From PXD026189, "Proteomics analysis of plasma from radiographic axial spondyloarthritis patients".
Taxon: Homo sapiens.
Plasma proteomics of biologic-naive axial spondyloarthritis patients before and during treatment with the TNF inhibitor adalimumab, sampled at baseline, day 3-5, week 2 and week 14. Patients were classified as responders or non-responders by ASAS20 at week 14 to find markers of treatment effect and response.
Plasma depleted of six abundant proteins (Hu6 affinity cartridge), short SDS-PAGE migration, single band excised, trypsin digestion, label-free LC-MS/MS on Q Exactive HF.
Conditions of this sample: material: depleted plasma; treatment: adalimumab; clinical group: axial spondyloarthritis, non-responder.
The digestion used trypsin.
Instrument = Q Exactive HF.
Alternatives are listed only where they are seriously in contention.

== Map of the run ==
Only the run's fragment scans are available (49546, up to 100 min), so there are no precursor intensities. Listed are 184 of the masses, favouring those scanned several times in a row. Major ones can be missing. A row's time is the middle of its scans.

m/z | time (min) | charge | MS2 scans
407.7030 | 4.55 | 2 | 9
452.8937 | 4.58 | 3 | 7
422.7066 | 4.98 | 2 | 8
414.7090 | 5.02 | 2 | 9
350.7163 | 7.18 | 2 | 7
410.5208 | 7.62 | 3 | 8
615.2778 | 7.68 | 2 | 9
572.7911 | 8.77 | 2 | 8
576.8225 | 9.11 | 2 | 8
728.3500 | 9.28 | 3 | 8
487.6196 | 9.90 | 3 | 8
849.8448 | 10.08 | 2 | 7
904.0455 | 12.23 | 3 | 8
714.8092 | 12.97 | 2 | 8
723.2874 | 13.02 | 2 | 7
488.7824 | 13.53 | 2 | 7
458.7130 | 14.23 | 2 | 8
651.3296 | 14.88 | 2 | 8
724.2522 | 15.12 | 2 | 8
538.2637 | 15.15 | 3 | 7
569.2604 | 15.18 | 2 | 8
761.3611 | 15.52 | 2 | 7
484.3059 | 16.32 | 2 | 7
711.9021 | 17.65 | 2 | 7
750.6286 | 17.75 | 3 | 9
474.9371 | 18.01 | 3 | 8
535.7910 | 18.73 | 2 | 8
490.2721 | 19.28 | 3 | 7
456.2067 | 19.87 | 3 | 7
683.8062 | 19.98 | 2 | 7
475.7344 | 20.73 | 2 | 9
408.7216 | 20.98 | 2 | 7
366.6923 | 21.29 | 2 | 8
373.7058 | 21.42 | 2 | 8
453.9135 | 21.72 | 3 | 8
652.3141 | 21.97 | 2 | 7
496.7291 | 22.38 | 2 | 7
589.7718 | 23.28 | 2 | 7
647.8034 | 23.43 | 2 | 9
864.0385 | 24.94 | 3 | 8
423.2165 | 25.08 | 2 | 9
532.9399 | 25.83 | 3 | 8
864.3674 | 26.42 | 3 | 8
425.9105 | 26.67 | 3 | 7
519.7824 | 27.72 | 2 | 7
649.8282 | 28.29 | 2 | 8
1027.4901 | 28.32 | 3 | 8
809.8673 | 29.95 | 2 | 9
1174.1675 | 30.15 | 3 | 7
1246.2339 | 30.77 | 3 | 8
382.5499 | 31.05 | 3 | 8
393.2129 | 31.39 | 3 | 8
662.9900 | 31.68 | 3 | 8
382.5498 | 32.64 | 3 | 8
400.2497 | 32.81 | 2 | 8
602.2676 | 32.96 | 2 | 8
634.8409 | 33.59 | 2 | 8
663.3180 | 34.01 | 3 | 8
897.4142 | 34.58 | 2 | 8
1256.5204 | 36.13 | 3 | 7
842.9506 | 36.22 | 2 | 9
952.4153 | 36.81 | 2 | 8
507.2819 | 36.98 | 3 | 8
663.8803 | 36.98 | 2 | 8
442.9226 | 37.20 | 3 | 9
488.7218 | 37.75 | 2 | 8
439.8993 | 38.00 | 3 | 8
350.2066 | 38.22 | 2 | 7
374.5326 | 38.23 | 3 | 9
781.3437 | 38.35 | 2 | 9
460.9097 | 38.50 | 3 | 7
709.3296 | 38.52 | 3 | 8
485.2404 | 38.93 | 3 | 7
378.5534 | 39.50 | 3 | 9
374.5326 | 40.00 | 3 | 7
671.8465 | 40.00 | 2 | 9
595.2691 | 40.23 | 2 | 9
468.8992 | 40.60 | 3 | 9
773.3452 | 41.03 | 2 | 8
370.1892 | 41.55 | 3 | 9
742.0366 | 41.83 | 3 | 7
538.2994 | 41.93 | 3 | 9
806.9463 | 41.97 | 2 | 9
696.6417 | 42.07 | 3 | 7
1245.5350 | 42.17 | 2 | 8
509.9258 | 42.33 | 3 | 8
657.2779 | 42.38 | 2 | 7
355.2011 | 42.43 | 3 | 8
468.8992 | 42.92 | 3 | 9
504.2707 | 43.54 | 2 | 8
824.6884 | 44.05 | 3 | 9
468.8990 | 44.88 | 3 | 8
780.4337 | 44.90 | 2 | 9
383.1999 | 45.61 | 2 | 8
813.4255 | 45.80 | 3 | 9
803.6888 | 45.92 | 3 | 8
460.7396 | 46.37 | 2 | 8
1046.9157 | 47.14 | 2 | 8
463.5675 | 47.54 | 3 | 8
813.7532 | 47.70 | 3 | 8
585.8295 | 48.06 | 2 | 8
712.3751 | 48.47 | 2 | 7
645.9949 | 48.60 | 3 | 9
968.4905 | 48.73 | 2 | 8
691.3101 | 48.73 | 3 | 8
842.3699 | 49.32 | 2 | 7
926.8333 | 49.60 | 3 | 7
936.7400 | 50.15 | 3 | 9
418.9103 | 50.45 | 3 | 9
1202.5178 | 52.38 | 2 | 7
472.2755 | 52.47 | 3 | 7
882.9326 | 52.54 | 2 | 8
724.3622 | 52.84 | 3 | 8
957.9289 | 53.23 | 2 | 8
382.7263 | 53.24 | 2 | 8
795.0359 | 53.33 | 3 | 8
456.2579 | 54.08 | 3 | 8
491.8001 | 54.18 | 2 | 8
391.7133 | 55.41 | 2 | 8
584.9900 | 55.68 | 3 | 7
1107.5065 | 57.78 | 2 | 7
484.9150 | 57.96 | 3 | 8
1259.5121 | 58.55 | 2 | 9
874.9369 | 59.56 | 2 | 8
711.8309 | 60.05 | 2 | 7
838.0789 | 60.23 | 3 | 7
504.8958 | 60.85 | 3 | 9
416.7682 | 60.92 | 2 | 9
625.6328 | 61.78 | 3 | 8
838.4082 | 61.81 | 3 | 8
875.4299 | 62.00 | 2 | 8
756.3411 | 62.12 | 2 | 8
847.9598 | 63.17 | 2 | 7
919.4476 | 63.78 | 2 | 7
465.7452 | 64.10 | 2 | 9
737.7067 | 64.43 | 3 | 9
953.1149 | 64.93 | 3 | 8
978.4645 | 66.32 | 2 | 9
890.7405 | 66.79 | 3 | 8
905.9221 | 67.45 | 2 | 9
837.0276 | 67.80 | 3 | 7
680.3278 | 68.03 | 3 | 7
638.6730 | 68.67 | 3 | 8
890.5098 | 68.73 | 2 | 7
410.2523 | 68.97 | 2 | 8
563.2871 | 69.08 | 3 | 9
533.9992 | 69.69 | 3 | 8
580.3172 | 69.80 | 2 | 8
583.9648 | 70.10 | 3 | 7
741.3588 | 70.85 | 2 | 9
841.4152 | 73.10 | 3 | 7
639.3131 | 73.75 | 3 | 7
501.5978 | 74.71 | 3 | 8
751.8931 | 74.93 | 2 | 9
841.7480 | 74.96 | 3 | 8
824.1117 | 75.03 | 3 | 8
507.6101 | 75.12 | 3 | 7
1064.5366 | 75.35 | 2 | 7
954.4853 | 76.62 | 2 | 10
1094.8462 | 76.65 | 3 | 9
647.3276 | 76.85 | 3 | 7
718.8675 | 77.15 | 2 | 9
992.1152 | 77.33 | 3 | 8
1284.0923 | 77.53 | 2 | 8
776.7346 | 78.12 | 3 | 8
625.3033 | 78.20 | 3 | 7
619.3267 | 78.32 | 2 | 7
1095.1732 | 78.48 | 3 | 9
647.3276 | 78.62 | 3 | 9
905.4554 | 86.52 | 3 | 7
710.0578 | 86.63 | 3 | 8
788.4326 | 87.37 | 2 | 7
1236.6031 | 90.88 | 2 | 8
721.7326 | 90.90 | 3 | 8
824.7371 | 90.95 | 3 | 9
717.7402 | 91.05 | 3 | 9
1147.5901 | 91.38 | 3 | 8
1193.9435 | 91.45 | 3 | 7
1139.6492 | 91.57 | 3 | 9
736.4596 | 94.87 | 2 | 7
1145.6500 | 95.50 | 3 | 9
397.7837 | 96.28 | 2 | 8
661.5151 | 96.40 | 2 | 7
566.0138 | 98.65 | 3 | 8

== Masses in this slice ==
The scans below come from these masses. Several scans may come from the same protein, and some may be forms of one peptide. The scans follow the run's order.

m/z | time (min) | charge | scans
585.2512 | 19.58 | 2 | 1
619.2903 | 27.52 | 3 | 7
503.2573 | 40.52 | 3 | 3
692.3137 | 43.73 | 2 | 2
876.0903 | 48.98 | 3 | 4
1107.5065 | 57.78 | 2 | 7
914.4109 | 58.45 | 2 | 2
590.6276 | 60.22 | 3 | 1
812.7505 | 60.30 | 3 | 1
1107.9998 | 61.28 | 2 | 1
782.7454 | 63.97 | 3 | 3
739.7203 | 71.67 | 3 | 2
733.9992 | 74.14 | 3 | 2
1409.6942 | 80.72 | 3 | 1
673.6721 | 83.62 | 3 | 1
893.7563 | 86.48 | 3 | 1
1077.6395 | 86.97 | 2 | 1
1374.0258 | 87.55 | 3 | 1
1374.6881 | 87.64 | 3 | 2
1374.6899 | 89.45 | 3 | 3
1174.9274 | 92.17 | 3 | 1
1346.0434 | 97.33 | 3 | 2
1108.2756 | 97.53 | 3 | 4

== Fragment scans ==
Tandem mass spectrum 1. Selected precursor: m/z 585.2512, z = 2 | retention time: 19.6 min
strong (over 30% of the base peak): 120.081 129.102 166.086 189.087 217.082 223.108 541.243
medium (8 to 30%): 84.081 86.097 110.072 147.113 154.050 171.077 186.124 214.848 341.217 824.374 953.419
Putative peptide: SEETKENEGF
Confidence in the match: 85%
Fragment matches: 84.081 is imm K-NH3, 120.081 is imm F, 166.086 is y(1), 189.087 is a(2), 217.082 is b(2), 223.108 is y(2), 824.374 is y(7), 953.419 is y(8)

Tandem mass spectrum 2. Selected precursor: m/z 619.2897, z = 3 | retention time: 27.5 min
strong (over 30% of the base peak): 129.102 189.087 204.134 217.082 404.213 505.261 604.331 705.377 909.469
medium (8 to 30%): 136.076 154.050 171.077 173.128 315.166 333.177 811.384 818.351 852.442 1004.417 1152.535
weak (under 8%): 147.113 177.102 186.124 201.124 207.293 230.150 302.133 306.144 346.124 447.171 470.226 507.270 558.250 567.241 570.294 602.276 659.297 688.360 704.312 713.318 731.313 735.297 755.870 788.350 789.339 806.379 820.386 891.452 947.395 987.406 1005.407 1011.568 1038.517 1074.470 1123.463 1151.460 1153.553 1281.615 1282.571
Relative to scan 1, the neutral mass is about 686.36 Da heavier. The peaks in common include that scan's b(2). Moved by the same mass: that scan's y(1) to 852.442 (y(8) here), y(2) to 909.469 (y(9) here).
Putative peptide: SEETKENEGFTVTAEGK
Confidence in the match: 99%
Fragment matches: 129.102 is y(1)-H2O, 147.113 is y(1), 173.128 is int. TV-CO, 186.124 is y(2)-H2O, 189.087 is a(2), 201.124 is int. TV, 204.134 is y(2), 217.082 is b(2), 230.150 is int. TK, 302.133 is int. TAE, 306.144 is int. GFT, 315.166 is y(3)-H2O, 333.177 is y(3), 346.124 is b(3), 404.213 is y(4), 447.171 is b(4), 505.261 is y(5), 567.241 is b(10)-H2O++, 604.331 is y(6), 688.360 is y(7)-NH3, 704.312 is b(6), 705.377 is y(7), 755.870 is y(14)++, 811.384 is y(15)-H2O++, 818.351 is b(7), 820.386 is y(15)++, 852.442 is y(8), 891.452 is y(9)-H2O, 909.469 is y(9), 947.395 is b(8), 1004.417 is b(9), 1038.517 is y(10)

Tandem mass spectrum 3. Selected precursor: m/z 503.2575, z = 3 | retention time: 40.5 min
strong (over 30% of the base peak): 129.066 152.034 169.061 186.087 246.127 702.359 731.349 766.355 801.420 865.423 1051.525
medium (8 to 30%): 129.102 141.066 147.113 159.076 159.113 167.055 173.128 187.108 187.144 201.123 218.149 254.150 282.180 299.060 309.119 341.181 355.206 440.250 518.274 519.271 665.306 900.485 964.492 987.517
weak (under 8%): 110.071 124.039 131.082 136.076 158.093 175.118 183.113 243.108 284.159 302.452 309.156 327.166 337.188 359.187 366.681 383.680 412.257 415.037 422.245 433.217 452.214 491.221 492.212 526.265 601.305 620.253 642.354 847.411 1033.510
Putative peptide: GQGTLSVVTM[+15.9949]YHAK
Confidence in the match: 99%
Fragment matches: 110.071 is imm H, 129.102 is y(1)-H2O, 131.082 is int. GT-CO, 136.076 is imm Y, 141.066 is int. GT-H2O, 147.113 is y(1), 158.093 is a(2), 159.076 is int. GT, 159.113 is int. SV-CO, 169.061 is b(2)-NH3, 186.087 is b(2), 187.108 is int. SV, 201.123 is y(2)-NH3, 218.149 is y(2), 243.108 is b(3), 355.206 is y(3), 383.680 is y(6)++, 433.217 is y(7)++, 518.274 is y(4), 526.265 is y(9)++, 601.305 is y(5)-CH4SO, 665.306 is y(5), 702.359 is y(6)-CH4SO, 766.355 is y(6), 801.420 is y(7)-CH4SO, 847.411 is y(7)-H2O, 865.423 is y(7), 964.492 is y(8), 1033.510 is y(9)-H2O, 1051.525 is y(9)

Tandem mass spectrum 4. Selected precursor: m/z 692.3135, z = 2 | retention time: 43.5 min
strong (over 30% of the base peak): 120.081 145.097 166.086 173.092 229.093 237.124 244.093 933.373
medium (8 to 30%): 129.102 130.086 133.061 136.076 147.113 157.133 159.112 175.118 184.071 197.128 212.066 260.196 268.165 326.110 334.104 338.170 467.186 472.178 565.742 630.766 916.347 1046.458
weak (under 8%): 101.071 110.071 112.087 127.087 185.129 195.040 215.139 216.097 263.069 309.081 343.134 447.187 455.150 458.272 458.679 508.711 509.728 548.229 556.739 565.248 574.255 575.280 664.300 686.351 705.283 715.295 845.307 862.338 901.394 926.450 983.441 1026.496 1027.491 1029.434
Putative peptide: NNNEKDM[+15.9949]ALTAF
Confidence in the match: 99%
Fragment matches: 120.081 is imm F, 145.097 is int. TA-CO, 157.133 is int. AL-CO, 166.086 is y(1), 173.092 is int. TA, 185.129 is int. AL, 197.128 is int. LT-H2O, 212.066 is b(2)-NH3, 215.139 is int. LT, 216.097 is int. NE-CO, 229.093 is b(2), 237.124 is y(2), 244.093 is int. NE, 263.069 is int. DM[+15.9949], 326.110 is b(3)-NH3, 334.104 is int. DM[+15.9949]A, 338.170 is y(3), 343.134 is b(3), 455.150 is b(4)-NH3, 458.679 is b(8)-NH3++, 467.186 is b(8)++, 472.178 is b(4), 565.248 is b(10)-H2O++, 565.742 is b(10)-NH3++, 574.255 is b(10)++, 715.295 is b(6), 845.307 is b(7)-NH3, 862.338 is b(7), 916.347 is b(8)-NH3, 933.373 is b(8), 1029.434 is b(9)-NH3, 1046.458 is b(9)

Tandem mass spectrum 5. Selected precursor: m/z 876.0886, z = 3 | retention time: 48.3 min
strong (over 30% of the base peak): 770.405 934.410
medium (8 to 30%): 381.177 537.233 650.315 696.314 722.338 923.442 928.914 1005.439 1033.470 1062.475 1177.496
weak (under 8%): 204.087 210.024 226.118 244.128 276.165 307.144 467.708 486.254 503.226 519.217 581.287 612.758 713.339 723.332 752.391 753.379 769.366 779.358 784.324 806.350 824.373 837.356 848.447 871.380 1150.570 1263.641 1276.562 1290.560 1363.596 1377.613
Putative peptide: GVQKEDIPPADLSDQVPDTESETR
Confidence in the match: 90%
Fragment matches: 276.165 is y(2), 381.177 is int. PPAD, 467.708 is y(8)++, 486.254 is int. KEDI, 722.338 is y(6), 752.391 is b(7)-H2O, 753.379 is b(7)-NH3, 770.405 is b(7), 837.356 is y(7), 928.914 is y(17)++, 934.410 is y(8), 1033.470 is y(9), 1150.570 is b(11), 1263.641 is b(12), 1276.562 is y(11), 1363.596 is y(12)

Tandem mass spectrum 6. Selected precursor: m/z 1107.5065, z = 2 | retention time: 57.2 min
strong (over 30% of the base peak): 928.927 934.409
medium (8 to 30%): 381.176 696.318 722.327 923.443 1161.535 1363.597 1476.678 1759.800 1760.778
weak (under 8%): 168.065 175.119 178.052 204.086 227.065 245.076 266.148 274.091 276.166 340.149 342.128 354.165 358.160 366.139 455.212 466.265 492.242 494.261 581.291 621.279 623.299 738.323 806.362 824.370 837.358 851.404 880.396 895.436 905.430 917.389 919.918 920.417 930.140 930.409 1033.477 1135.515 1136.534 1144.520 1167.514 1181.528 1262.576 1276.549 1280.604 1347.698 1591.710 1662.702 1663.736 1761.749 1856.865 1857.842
Relative to scan 5, this peptide measures about 412.25 Da lighter. Recurring here: scan 5's y(2), y(6), y(7), y(8), y(9), y(11), y(12) and y(17)++. Shifted by that mass: scan 5's b(7) to 358.160 (b(3) here), b(11) to 738.323 (b(7) here), b(12) to 851.404 (b(8) here).
Putative peptide: EDIPPADLSDQVPDTESETR
Confidence in the match: 99%
Fragment matches: 175.119 is y(1), 227.065 is b(2)-H2O, 245.076 is b(2), 266.148 is int. PPA, 276.166 is y(2), 340.149 is b(3)-H2O, 358.160 is b(3), 381.176 is int. PPAD, 455.212 is b(4), 492.242 is y(4), 494.261 is int. PPADL, 581.291 is int. PPADLS, 621.279 is y(5), 623.299 is b(6), 722.327 is y(6), 738.323 is b(7), 837.358 is y(7), 851.404 is b(8), 880.396 is y(16)++, 917.389 is y(8)-NH3, 919.918 is y(17)-H2O++, 920.417 is y(17)-NH3++, 928.927 is y(17)++, 934.409 is y(8), 1033.477 is y(9), 1144.520 is y(10)-NH3, 1161.535 is y(10), 1181.528 is b(11), 1262.576 is b(12)-H2O, 1276.549 is y(11), 1280.604 is b(12), 1363.597 is y(12), 1476.678 is y(13), 1591.710 is y(14), 1759.800 is y(16), 1856.865 is y(17)

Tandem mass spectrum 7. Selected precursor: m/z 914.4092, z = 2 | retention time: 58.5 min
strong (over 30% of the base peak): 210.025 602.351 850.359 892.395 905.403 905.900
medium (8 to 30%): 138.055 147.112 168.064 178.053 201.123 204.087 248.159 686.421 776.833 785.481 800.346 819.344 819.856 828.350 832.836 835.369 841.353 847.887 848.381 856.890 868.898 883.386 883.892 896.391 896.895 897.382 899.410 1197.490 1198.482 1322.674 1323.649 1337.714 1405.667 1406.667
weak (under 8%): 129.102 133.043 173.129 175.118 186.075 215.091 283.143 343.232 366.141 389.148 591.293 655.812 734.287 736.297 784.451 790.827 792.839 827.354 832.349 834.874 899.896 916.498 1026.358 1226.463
Putative peptide: no peptide assigned

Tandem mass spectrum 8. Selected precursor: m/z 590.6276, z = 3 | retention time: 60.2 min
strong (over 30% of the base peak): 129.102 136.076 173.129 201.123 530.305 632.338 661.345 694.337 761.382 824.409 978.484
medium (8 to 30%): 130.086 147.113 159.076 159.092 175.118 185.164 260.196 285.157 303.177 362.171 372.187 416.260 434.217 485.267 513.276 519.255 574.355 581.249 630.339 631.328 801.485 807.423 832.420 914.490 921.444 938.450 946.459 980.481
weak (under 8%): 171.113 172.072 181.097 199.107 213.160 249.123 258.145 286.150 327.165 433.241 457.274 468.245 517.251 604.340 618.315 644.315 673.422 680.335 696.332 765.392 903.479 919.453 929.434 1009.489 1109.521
Putative peptide: KAGDFLEANYMNLQR
Confidence in the match: 99%
Fragment matches: 136.076 is imm Y, 175.118 is y(1), 286.150 is y(2)-NH3, 303.177 is y(2), 372.187 is b(4), 416.260 is y(3), 513.276 is y(4)-NH3, 519.255 is b(5), 530.305 is y(4), 632.338 is b(6), 644.315 is y(5)-NH3, 661.345 is y(5), 761.382 is b(7), 824.409 is y(6), 832.420 is b(8), 929.434 is b(9)-NH3, 938.450 is y(7), 946.459 is b(9), 1009.489 is y(8), 1109.521 is b(10)

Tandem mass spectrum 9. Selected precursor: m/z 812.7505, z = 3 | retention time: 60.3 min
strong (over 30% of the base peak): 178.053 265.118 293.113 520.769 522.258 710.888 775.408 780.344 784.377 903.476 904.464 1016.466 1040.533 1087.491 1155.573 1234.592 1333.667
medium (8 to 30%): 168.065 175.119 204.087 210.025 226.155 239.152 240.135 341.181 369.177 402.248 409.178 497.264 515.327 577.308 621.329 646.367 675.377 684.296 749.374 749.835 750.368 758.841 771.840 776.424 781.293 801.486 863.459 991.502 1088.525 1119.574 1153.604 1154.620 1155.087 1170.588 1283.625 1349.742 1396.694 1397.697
Putative peptide: KPDGVFQEDAPVIHQEMIGGLR
Confidence in the match: 99%
Fragment matches: 175.119 is y(1), 226.155 is b(2), 240.135 is b(5)-H2O++, 341.181 is b(3), 369.177 is int. PDGV, 402.248 is y(4), 497.264 is b(5), 515.327 is y(5), 520.769 is y(9)++, 577.308 is y(10)++, 646.367 is y(6), 675.377 is y(12)++, 710.888 is y(13)++, 775.408 is y(7), 903.476 is y(8), 1016.466 is b(9), 1040.533 is y(9), 1087.491 is b(10), 1153.604 is y(10), 1283.625 is b(12), 1349.742 is y(12), 1396.694 is b(13), 1397.697 is b(13) isotope

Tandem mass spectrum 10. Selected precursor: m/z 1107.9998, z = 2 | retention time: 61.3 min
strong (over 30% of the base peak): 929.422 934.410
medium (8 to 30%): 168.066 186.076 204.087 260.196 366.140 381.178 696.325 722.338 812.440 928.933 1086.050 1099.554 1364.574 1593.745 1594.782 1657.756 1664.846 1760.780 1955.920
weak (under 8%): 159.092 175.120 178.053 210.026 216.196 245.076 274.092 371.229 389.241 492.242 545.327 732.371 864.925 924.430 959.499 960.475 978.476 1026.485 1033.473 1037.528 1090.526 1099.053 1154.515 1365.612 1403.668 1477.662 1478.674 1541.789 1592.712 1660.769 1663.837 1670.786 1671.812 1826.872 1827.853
Against scan 6, this peptide measures about 0.99 Da heavier. Shared peaks include that scan's b(2), y(1), y(4), y(6), y(8) and y(9). Moved by the same mass, divided by the ion's charge: scan 6's y(12) to 1364.574, y(13) to 1477.662, y(14) to 1592.712, y(16) to 1760.780, y(17)++ to 929.422.
Putative peptide: EDIPPADLSDQ[+0.9840]VPDTESETR
Confidence in the match: 95%
Fragment matches: 175.120 is y(1), 245.076 is b(2), 381.178 is int. PPAD, 492.242 is y(4), 722.338 is y(6), 929.422 is y(17)++, 934.410 is y(8), 1033.473 is y(9), 1364.574 is y(12), 1477.662 is y(13), 1478.674 is y(13) isotope, 1592.712 is y(14), 1760.780 is y(16)

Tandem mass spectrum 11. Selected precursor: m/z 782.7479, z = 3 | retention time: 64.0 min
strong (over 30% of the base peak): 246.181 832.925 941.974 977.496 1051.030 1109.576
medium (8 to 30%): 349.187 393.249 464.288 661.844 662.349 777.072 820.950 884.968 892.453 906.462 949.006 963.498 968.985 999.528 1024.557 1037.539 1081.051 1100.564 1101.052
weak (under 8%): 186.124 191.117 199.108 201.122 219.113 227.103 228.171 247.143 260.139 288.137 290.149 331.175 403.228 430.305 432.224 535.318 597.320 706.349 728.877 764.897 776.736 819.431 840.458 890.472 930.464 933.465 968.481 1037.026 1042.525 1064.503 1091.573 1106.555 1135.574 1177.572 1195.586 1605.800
Putative peptide: KGYTQQLAFRQ[+0.9840]PSSAFAAFVK
Confidence in the match: 99%
Fragment matches: 186.124 is b(2), 191.117 is int. AF-CO, 199.108 is int. Q[+0.9840]P-CO, 219.113 is int. AF, 227.103 is int. Q[+0.9840]P, 228.171 is y(2)-H2O, 246.181 is y(2), 247.143 is int. FV, 290.149 is int. AFA, 331.175 is b(3)-H2O, 349.187 is b(3), 393.249 is y(3), 432.224 is b(4)-H2O, 464.288 is y(4), 535.318 is y(5), 597.320 is b(10)++, 661.844 is b(11)++, 662.349 is b(11)++ isotope, 706.349 is b(6), 728.877 is y(13)++, 776.736 is prec-H2O+++, 777.072 is prec-NH3+++, 819.431 is b(7), 820.950 is y(15)++, 832.925 is b(15)++, 840.458 is y(8), 884.968 is y(16)++, 890.472 is b(8), 906.462 is b(16)++, 933.465 is b(17)-NH3++, 941.974 is b(17)++, 949.006 is y(17)++, 968.481 is b(18)-H2O++, 968.985 is b(18)-NH3++, 977.496 is b(18)++, 999.528 is y(18)++, 1024.557 is y(10), 1037.539 is b(9), 1042.525 is b(19)-NH3++, 1051.030 is b(19)++, 1081.051 is y(19)++, 1091.573 is b(20)-H2O++, 1100.564 is b(20)++, 1101.052 is y(20)-NH3++, 1109.576 is y(20)++, 1135.574 is y(11)-H2O

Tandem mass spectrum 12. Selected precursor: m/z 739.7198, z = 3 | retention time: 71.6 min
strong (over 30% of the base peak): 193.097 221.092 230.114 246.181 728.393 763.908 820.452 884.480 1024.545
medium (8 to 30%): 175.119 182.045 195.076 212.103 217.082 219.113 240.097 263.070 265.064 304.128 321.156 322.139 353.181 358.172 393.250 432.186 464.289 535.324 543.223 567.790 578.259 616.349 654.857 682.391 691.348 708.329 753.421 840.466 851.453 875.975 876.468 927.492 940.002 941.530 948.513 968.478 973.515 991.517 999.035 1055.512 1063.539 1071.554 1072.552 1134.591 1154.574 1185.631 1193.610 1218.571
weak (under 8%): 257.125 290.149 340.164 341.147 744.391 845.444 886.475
Against scan 11, the neutral mass is about 129.08 Da lighter. Shared peaks include scan 11's y(2), y(3), y(4), y(5), y(8) and y(10). Moved by the same mass, divided by the ion's charge: scan 11's y(17)++ to 884.480 (y(16)++ here).
Putative peptide: GYTQQLAFRQPSSAFAAFVK
Confidence in the match: 99%
Fragment matches: 193.097 is a(2), 212.103 is int. TQ-H2O, 219.113 is int. AF, 221.092 is b(2), 230.114 is int. TQ, 246.181 is y(2), 257.125 is int. QQ, 290.149 is int. AFA, 304.128 is b(3)-H2O, 322.139 is b(3), 340.164 is int. TQQ-H2O, 358.172 is int. TQQ, 393.250 is y(3), 432.186 is b(4)-H2O, 464.289 is y(4), 535.324 is y(5), 578.259 is b(5), 654.857 is y(12)++, 682.391 is y(6), 691.348 is b(6), 728.393 is y(13)++, 753.421 is y(7), 763.908 is y(14)++, 820.452 is y(15)++, 840.466 is y(8), 875.975 is y(16)-NH3++, 884.480 is y(16)++, 927.492 is y(9), 940.002 is y(17)-NH3++, 948.513 is y(17)++, 999.035 is y(18)++, 1024.545 is y(10), 1071.554 is y(19)-H2O++, 1134.591 is y(11)-H2O, 1193.610 is b(10)

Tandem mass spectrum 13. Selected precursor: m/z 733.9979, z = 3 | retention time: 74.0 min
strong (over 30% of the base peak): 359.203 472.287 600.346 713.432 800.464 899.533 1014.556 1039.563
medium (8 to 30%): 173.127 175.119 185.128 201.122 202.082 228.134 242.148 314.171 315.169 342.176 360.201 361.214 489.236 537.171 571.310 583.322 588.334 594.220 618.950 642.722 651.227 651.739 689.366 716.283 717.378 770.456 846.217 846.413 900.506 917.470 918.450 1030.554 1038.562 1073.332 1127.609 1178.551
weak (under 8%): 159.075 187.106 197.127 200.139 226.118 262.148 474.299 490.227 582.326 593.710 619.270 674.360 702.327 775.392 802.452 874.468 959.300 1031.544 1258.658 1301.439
Putative peptide: DAPDHQELNLDVSLQLPSR plus an iron(III) ion in place of three protons (+52.911 Da), site not determined
Confidence in the match: 90%
Fragment matches: 159.075 is a(2), 173.127 is int. SL-CO, 175.119 is y(1), 187.106 is int. VS, 201.122 is int. SL, 228.134 is y(4)-NH3++, 242.148 is int. LQ, 262.148 is y(2), 342.176 is y(3)-NH3, 359.203 is y(3), 472.287 is y(4), 537.171 is b(9)++, 582.326 is y(5)-H2O, 583.322 is y(5)-NH3, 593.710 is b(10)++, 600.346 is y(5), 642.722 is b(11)-NH3++, 651.227 is b(11)++, 713.432 is y(6), 800.464 is y(7), 846.217 is b(7), 899.533 is y(8), 959.300 is b(8), 1014.556 is y(9), 1073.332 is b(9), 1301.439 is b(11)

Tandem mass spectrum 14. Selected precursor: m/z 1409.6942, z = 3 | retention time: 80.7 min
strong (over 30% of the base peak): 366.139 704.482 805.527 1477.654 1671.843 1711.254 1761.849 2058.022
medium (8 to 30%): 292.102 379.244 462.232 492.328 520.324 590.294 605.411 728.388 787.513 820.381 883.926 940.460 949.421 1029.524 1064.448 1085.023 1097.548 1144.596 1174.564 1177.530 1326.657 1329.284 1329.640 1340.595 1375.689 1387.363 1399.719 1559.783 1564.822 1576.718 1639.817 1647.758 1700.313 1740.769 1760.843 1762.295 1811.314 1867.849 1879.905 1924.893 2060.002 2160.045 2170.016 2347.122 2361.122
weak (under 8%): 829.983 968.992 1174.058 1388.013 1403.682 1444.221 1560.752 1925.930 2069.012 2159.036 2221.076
Putative peptide: LKHLIVTPSGC[+57.0215]GEQN[+0.9840]MIGMTPTVIAVHYLDETEQWEK selected as M+1
Confidence in the match: 55%
Could also be: LKHLIVTPSGC[+57.0215]GEQ[+0.9840]NMIGMTPTVIAVHYLDETEQWEK selected as M+1 - 35%
Fragment matches (first sequence): 379.244 is b(3), 462.232 is y(3), 492.328 is b(4), 590.294 is y(4), 605.411 is b(5), 704.482 is b(6), 787.513 is b(7)-H2O, 805.527 is b(7), 820.381 is y(6), 883.926 is b(16)++, 940.460 is b(17)++, 949.421 is y(7), 1064.448 is y(8), 1085.023 is b(20)++, 1174.058 is y(20)++, 1174.564 is y(20)++ isotope, 1177.530 is y(9), 1340.595 is y(10), 1375.689 is b(13)-NH3, 1403.682 is prec-NH3+++, 1477.654 is y(11), 1576.718 is y(12), 1647.758 is y(13), 1711.254 is y(30)++, 1760.843 is y(14), 1761.849 is y(14) isotope, 1811.314 is y(32)++, 1867.849 is y(33)++, 2058.022 is y(17), 2159.036 is y(18), 2160.045 is y(18) isotope, 2347.122 is y(20)

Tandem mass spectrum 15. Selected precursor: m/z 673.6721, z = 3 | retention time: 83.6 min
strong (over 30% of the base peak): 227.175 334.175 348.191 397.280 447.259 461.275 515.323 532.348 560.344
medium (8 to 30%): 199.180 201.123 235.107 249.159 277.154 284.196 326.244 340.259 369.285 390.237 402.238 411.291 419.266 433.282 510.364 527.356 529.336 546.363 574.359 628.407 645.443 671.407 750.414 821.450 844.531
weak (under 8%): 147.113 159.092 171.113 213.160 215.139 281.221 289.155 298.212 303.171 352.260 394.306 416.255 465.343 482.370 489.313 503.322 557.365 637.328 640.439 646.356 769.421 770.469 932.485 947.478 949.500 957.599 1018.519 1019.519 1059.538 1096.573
Putative peptide: GSTQATFMVFQALAQYQK
Confidence in the match: 75%
Fragment matches: 147.113 is y(1), 637.328 is y(5), 750.414 is y(6), 821.450 is y(7), 932.485 is y(8)-NH3, 949.500 is y(8), 1096.573 is y(9)

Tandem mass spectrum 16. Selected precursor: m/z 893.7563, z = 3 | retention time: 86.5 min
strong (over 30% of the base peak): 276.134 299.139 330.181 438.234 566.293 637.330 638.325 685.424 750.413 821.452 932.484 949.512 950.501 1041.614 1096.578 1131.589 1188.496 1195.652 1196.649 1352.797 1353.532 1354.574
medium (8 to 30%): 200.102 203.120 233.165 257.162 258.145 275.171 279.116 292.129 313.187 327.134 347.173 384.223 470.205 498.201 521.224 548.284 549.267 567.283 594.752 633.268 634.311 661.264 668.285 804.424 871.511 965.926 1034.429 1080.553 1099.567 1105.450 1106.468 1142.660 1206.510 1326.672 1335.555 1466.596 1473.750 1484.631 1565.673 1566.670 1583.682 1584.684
Putative peptide: YYGGGYGSTQATFMVFQALAQYQK
Confidence in the match: 99%
Fragment matches: 200.102 is int. QA, 257.162 is y(2)-H2O, 258.145 is y(2)-NH3, 275.171 is y(2), 276.134 is int. FQ, 279.116 is int. FM, 292.129 is int. QY, 299.139 is a(2), 313.187 is int. QAL, 327.134 is b(2), 347.173 is int. FQA, 384.223 is int. QALA, 438.234 is y(3), 470.205 is a(5), 498.201 is b(5), 548.284 is y(4)-H2O, 549.267 is y(4)-NH3, 566.293 is y(4), 633.268 is a(6), 637.330 is y(5), 661.264 is b(6), 750.413 is y(6), 804.424 is y(7)-NH3, 821.452 is y(7), 932.484 is y(8)-NH3, 949.512 is y(8), 1034.429 is b(10), 1096.578 is y(9), 1105.450 is b(11), 1188.496 is b(12)-H2O, 1195.652 is y(10), 1196.649 is y(10) isotope, 1206.510 is b(12), 1326.672 is y(11), 1335.555 is b(13)-H2O, 1466.596 is b(14)-H2O, 1473.750 is y(12), 1484.631 is b(14), 1565.673 is b(15)-H2O, 1566.670 is b(15)-NH3, 1583.682 is b(15), 1584.684 is b(15) isotope

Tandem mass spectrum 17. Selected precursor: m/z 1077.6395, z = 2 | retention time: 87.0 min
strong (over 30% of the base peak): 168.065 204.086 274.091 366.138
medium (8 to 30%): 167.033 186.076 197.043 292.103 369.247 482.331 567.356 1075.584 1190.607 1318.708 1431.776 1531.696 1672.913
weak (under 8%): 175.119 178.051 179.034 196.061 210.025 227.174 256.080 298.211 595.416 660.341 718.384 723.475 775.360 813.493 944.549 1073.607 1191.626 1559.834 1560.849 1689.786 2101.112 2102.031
Putative peptide: ALLALLQLKDFDFVPPVVR
Confidence in the match: 99%
Fragment matches: 175.119 is y(1), 298.211 is b(3), 369.247 is b(4), 482.331 is b(5), 567.356 is y(5), 595.416 is b(6), 723.475 is b(7), 813.493 is y(7), 1075.584 is y(9), 1190.607 is y(10), 1318.708 is y(11), 1431.776 is y(12), 1559.834 is y(13), 1672.913 is y(14)

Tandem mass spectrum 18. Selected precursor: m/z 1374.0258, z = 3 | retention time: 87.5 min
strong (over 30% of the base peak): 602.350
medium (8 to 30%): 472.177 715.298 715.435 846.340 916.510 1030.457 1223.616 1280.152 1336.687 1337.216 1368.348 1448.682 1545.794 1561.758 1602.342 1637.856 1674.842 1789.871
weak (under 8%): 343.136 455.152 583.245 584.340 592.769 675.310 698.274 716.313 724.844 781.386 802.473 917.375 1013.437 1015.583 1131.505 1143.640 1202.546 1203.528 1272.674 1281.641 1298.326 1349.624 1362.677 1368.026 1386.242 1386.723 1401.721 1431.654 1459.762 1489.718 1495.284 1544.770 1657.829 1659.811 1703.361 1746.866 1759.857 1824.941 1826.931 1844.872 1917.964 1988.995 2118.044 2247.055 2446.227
Against scan 4, the neutral mass is about 2736.44 Da heavier. The peaks in common include that scan's b(3), b(4) and b(6).
Putative peptide: NNNEKDMALTAFVLISLQEAKDIC[+57.0215]EEQVNSLPGSITK
Confidence in the match: 99%
Fragment matches: 343.136 is b(3), 455.152 is b(4)-NH3, 472.177 is b(4), 583.245 is b(5)-NH3, 584.340 is y(6)-H2O, 592.769 is b(11)-H2O++, 602.350 is y(6), 675.310 is b(12)++, 698.274 is b(6)-NH3, 715.298 is b(6), 715.435 is y(7), 724.844 is b(13)++, 781.386 is b(14)++, 802.473 is y(8), 846.340 is b(7), 916.510 is y(9), 917.375 is b(8), 1013.437 is b(9)-NH3, 1015.583 is y(10), 1030.457 is b(9), 1131.505 is b(10), 1143.640 is y(11), 1202.546 is b(11), 1223.616 is b(22)++, 1272.674 is y(12), 1280.152 is b(23)++, 1336.687 is y(24)++, 1349.624 is b(12), 1368.026 is prec-H2O+++, 1368.348 is prec-NH3+++, 1386.242 is y(25)++, 1401.721 is y(13), 1431.654 is b(13)-NH3, 1448.682 is b(13), 1459.762 is y(26)++, 1495.284 is y(27)++, 1545.794 is y(28)++, 1561.758 is b(14), 1602.342 is y(29)++, 1637.856 is y(30)++, 1657.829 is b(15)-NH3, 1659.811 is b(29)++, 1674.842 is b(15), 1759.857 is b(31)++, 1789.871 is y(16), 1824.941 is y(33)++, 1917.964 is y(17), 1988.995 is y(18), 2118.044 is y(19), 2446.227 is b(22)

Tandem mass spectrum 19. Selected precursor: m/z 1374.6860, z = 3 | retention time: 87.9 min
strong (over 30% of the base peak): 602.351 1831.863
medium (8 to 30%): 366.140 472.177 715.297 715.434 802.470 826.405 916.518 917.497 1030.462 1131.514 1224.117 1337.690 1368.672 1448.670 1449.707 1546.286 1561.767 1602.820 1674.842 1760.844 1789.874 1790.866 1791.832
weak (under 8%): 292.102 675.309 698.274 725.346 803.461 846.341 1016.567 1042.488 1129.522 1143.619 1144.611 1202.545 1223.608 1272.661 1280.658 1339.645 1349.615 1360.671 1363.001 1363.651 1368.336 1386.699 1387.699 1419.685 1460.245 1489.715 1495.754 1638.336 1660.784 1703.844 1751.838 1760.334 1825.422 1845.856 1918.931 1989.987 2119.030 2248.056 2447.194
Putative peptide: NNNEKDMALTAFVLISLQEAKDIC[+57.0215]EEQVN[+0.9840]SLPGSITK selected as M+1
Confidence in the match: 85%
Fragment matches: 472.177 is b(4), 602.351 is y(6), 675.309 is b(12)++, 698.274 is b(6)-NH3, 715.297 is b(6), 715.434 is y(7), 802.470 is y(8), 846.341 is b(7), 917.497 is y(9), 1016.567 is y(10), 1030.462 is b(9), 1131.514 is b(10), 1144.611 is y(11), 1202.545 is b(11), 1223.608 is b(22)++, 1224.117 is y(22)++, 1280.658 is y(23)++, 1349.615 is b(12), 1368.336 is prec-H2O+++, 1368.672 is prec-NH3+++, 1386.699 is y(25)++, 1448.670 is b(13), 1460.245 is y(26)++, 1495.754 is y(27)++, 1546.286 is y(28)++, 1561.767 is b(14), 1602.820 is y(29)++, 1638.336 is y(30)++, 1674.842 is b(15), 1703.844 is b(30)++, 1751.838 is b(31)-NH3++, 1760.334 is b(31)++, 1760.844 is b(31)++ isotope, 1790.866 is y(16), 1825.422 is y(33)++, 1918.931 is y(17), 1989.987 is y(18), 2119.030 is y(19), 2447.194 is y(22)

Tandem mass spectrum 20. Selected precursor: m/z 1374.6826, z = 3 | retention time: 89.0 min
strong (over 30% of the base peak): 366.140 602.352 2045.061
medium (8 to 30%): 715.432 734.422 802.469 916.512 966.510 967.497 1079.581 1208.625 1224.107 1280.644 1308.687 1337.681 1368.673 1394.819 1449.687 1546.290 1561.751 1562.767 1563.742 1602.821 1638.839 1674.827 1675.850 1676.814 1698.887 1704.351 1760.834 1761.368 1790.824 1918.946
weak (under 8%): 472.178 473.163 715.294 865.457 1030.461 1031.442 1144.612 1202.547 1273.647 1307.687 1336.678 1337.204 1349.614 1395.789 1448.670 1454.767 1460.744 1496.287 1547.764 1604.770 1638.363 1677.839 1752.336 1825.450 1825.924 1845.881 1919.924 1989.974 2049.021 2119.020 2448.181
Against scan 18, the neutral mass is about 1.97 Da heavier. Recurring here: that scan's b(12), b(13), b(14), b(15), y(6), y(7), y(8) and y(9). Moved by the same mass, divided by the ion's charge: that scan's b(31)++ to 1760.834, y(24)++ to 1337.681, y(26)++ to 1460.744, y(27)++ to 1496.287, y(30)++ to 1638.839.
Putative peptide: NNNEKDMALTAFVLISLQ[+0.9840]EAKDIC[+57.0215]EEQ[+0.9840]VNSLPGSITK
Confidence in the match: 90%
Fragment matches: 472.178 is b(4), 602.352 is y(6), 715.294 is b(6), 715.432 is y(7), 802.469 is y(8), 916.512 is y(9), 1030.461 is b(9), 1144.612 is y(11), 1202.547 is b(11), 1224.107 is b(22)++, 1273.647 is y(12), 1280.644 is b(23)++, 1337.681 is y(24)++, 1349.614 is b(12), 1368.673 is prec-H2O+++, 1448.670 is b(13), 1460.744 is y(26)++, 1496.287 is y(27)++, 1561.751 is b(14), 1562.767 is y(14), 1638.839 is y(30)++, 1674.827 is b(15), 1675.850 is y(15), 1704.351 is y(31)++, 1752.336 is b(31)-NH3++, 1760.834 is b(31)++, 1790.824 is y(16), 1825.924 is y(33)++, 1918.946 is y(17), 1989.974 is y(18), 2119.020 is y(19), 2448.181 is y(22)

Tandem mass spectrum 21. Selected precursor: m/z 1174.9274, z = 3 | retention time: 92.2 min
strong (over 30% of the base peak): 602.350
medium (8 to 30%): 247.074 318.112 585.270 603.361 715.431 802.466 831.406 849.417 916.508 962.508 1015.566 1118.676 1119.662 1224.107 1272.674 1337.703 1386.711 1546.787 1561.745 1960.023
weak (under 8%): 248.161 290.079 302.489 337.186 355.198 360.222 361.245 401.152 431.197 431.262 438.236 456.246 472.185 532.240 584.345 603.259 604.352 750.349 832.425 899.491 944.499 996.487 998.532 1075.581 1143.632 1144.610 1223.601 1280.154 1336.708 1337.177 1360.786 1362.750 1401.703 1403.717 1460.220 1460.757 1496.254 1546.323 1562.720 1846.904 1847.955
Putative peptide: DMALTAFVLISLQ[+0.9840]EAKDIC[+57.0215]EEQVNSLPGSITK selected as M+1
Confidence in the match: 90%
Fragment matches: 247.074 is b(2), 248.161 is y(2), 290.079 is int. C[+57.0215]E, 318.112 is b(3), 355.198 is int. SLPG, 361.245 is y(3), 431.197 is b(4), 431.262 is int. AFVL, 456.246 is int. PGSIT, 532.240 is b(5), 584.345 is y(6)-H2O, 585.270 is b(6)-H2O, 602.350 is y(6), 715.431 is y(7), 750.349 is b(7), 802.466 is y(8), 831.406 is b(8)-H2O, 849.417 is b(8), 899.491 is y(9)-NH3, 916.508 is y(9), 944.499 is b(9)-H2O, 962.508 is b(9), 998.532 is y(10)-NH3, 1015.566 is y(10), 1075.581 is b(10), 1143.632 is y(11), 1144.610 is b(11)-H2O, 1224.107 is y(22)++, 1272.674 is y(12), 1337.177 is y(24)++, 1386.711 is y(25)++, 1401.703 is y(13), 1561.745 is y(14), 1847.955 is b(17)

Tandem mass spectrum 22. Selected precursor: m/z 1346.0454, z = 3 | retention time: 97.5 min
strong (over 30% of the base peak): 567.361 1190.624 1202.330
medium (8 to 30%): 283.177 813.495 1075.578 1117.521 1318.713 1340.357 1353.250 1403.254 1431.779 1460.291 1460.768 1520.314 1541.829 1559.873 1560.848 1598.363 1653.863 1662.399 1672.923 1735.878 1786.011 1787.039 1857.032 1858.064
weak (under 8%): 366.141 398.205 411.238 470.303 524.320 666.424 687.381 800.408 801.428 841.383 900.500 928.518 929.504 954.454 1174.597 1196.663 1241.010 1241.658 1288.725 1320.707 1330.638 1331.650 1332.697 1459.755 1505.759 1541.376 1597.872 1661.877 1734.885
Putative peptide: WEDPGKQLYNVEATSYALLALLQLKDFDFVPPVVR selected as M+1
Confidence in the match: 65%
Could also be: WEDPGKQLYN[+0.9840]VEATSYALLALLQLKDFDFVPPVVR - 15%
Fragment matches (first sequence): 283.177 is int. PGK, 470.303 is y(4), 524.320 is int. PGKQL, 567.361 is y(5), 666.424 is y(6), 687.381 is int. PGKQLY, 813.495 is y(7), 841.383 is b(7), 928.518 is y(8), 954.454 is b(8), 1075.578 is y(9), 1117.521 is b(9), 1190.624 is y(10), 1202.330 is y(32)+++, 1288.725 is y(23)++, 1318.713 is y(11), 1330.638 is b(11), 1331.650 is b(11) isotope, 1353.250 is y(24)++, 1431.779 is y(12), 1541.829 is y(13)-H2O, 1559.873 is y(13), 1597.872 is y(28)++, 1598.363 is y(28)++ isotope, 1661.877 is y(29)++, 1672.923 is y(14), 1734.885 is b(30)++, 1786.011 is y(15), 1857.032 is y(16)

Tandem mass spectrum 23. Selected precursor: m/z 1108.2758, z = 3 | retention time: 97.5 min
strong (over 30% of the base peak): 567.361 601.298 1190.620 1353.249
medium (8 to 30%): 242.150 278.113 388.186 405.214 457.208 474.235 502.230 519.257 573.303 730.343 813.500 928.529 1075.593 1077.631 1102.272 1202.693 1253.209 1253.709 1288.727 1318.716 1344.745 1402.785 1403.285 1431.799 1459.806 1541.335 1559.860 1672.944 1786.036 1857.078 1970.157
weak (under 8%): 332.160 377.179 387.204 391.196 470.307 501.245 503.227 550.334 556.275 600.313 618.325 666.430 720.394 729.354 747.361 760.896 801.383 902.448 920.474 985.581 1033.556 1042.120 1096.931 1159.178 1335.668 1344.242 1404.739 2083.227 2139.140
Compared with scan 17, the neutral mass is about 1168.54 Da heavier. Shared peaks include scan 17's y(5), y(7), y(9), y(10), y(11), y(12), y(13) and y(14).
Putative peptide: QLYNVEATSYALLALLQLKDFDFVPPVVR
Confidence in the match: 99%
Fragment matches: 242.150 is b(2), 278.113 is int. YN, 377.179 is int. YNV, 387.204 is b(3)-H2O, 388.186 is b(3)-NH3, 391.196 is int. LYN, 405.214 is b(3), 470.307 is y(4), 501.245 is b(4)-H2O, 502.230 is b(4)-NH3, 519.257 is b(4), 550.334 is y(5)-NH3, 567.361 is y(5), 600.313 is b(5)-H2O, 601.298 is b(5)-NH3, 618.325 is b(5), 666.430 is y(6), 729.354 is b(6)-H2O, 730.343 is b(6)-NH3, 747.361 is b(6), 801.383 is b(7)-NH3, 813.500 is y(7), 928.529 is y(8), 985.581 is y(17)++, 1042.120 is y(18)++, 1075.593 is y(9), 1077.631 is y(19)++, 1102.272 is prec-H2O+++, 1159.178 is y(20)++, 1190.620 is y(10), 1202.693 is y(21)++, 1253.209 is y(22)++, 1253.709 is y(22)++ isotope, 1288.727 is y(23)++, 1318.716 is y(11), 1335.668 is b(12)-H2O, 1344.242 is y(24)-H2O++, 1344.745 is y(24)-NH3++, 1353.249 is y(24)++, 1402.785 is y(25)++, 1403.285 is y(25)++ isotope, 1431.799 is y(12), 1459.806 is y(26)++, 1541.335 is y(27)++, 1559.860 is y(13), 1672.944 is y(14), 1786.036 is y(15), 1857.078 is y(16), 1970.157 is y(17), 2083.227 is y(18)

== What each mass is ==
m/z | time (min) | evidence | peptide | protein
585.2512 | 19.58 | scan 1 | SEETKENEGF | C3
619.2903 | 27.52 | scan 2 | SEETKENEGFTVTAEGK | C3
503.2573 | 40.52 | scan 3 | GQGTLSVVTM[+15.9949]YHAK | C3
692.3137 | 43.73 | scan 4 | NNNEKDM[+15.9949]ALTAF | C3
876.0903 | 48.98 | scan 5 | GVQKEDIPPADLSDQVPDTESETR | C3
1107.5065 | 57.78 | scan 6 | EDIPPADLSDQVPDTESETR | C3
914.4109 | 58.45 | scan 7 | unknown | -
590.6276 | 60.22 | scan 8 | KAGDFLEANYMNLQR | C3
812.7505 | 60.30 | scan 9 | KPDGVFQEDAPVIHQEMIGGLR | C3
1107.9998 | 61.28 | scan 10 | EDIPPADLSDQ[+0.9840]VPDTESETR | C3
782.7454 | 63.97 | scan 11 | KGYTQQLAFRQ[+0.9840]PSSAFAAFVK | C3
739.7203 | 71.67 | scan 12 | GYTQQLAFRQPSSAFAAFVK | C3
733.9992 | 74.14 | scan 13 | DAPDHQELNLDVSLQLPSR, carrying an iron(III) ion in place of three protons (+52.911 Da) at an undetermined site | C3
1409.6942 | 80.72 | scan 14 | LKHLIVTPSGC[+57.0215]GEQN[+0.9840]MIGMTPTVIAVHYLDETEQWEK selected as M+1 (uncertain) | C3
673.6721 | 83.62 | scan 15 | GSTQATFMVFQALAQYQK (uncertain) | C3, if the peptide is right
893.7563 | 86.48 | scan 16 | YYGGGYGSTQATFMVFQALAQYQK | C3
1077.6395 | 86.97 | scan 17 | ALLALLQLKDFDFVPPVVR | C3
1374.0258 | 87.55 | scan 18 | NNNEKDMALTAFVLISLQEAKDIC[+57.0215]EEQVNSLPGSITK | C3
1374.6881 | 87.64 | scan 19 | NNNEKDMALTAFVLISLQEAKDIC[+57.0215]EEQVN[+0.9840]SLPGSITK selected as M+1 | C3
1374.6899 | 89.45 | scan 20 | NNNEKDMALTAFVLISLQ[+0.9840]EAKDIC[+57.0215]EEQ[+0.9840]VNSLPGSITK | C3
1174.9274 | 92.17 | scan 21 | DMALTAFVLISLQ[+0.9840]EAKDIC[+57.0215]EEQVNSLPGSITK selected as M+1 | C3
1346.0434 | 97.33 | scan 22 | WEDPGKQLYNVEATSYALLALLQLKDFDFVPPVVR selected as M+1 (uncertain) | C3, if the peptide is right
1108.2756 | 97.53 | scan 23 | QLYNVEATSYALLALLQLKDFDFVPPVVR | C3

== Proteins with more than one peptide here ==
- Scans 1, 2, 3, 4, 5, 6, 8, 9, 10, 11, 12, 13, 14, 16, 17, 18, 19, 20, 21 and 23: 17 peptides of Complement C3 (C3, P01024). These scans cover residues 956-979, 1000-1036, 1051-1071, 1113-1185, 1226-1254, 1261-1303 and 1321-1351 of its 1663 residues. Scans 15 and 22 may belong here too.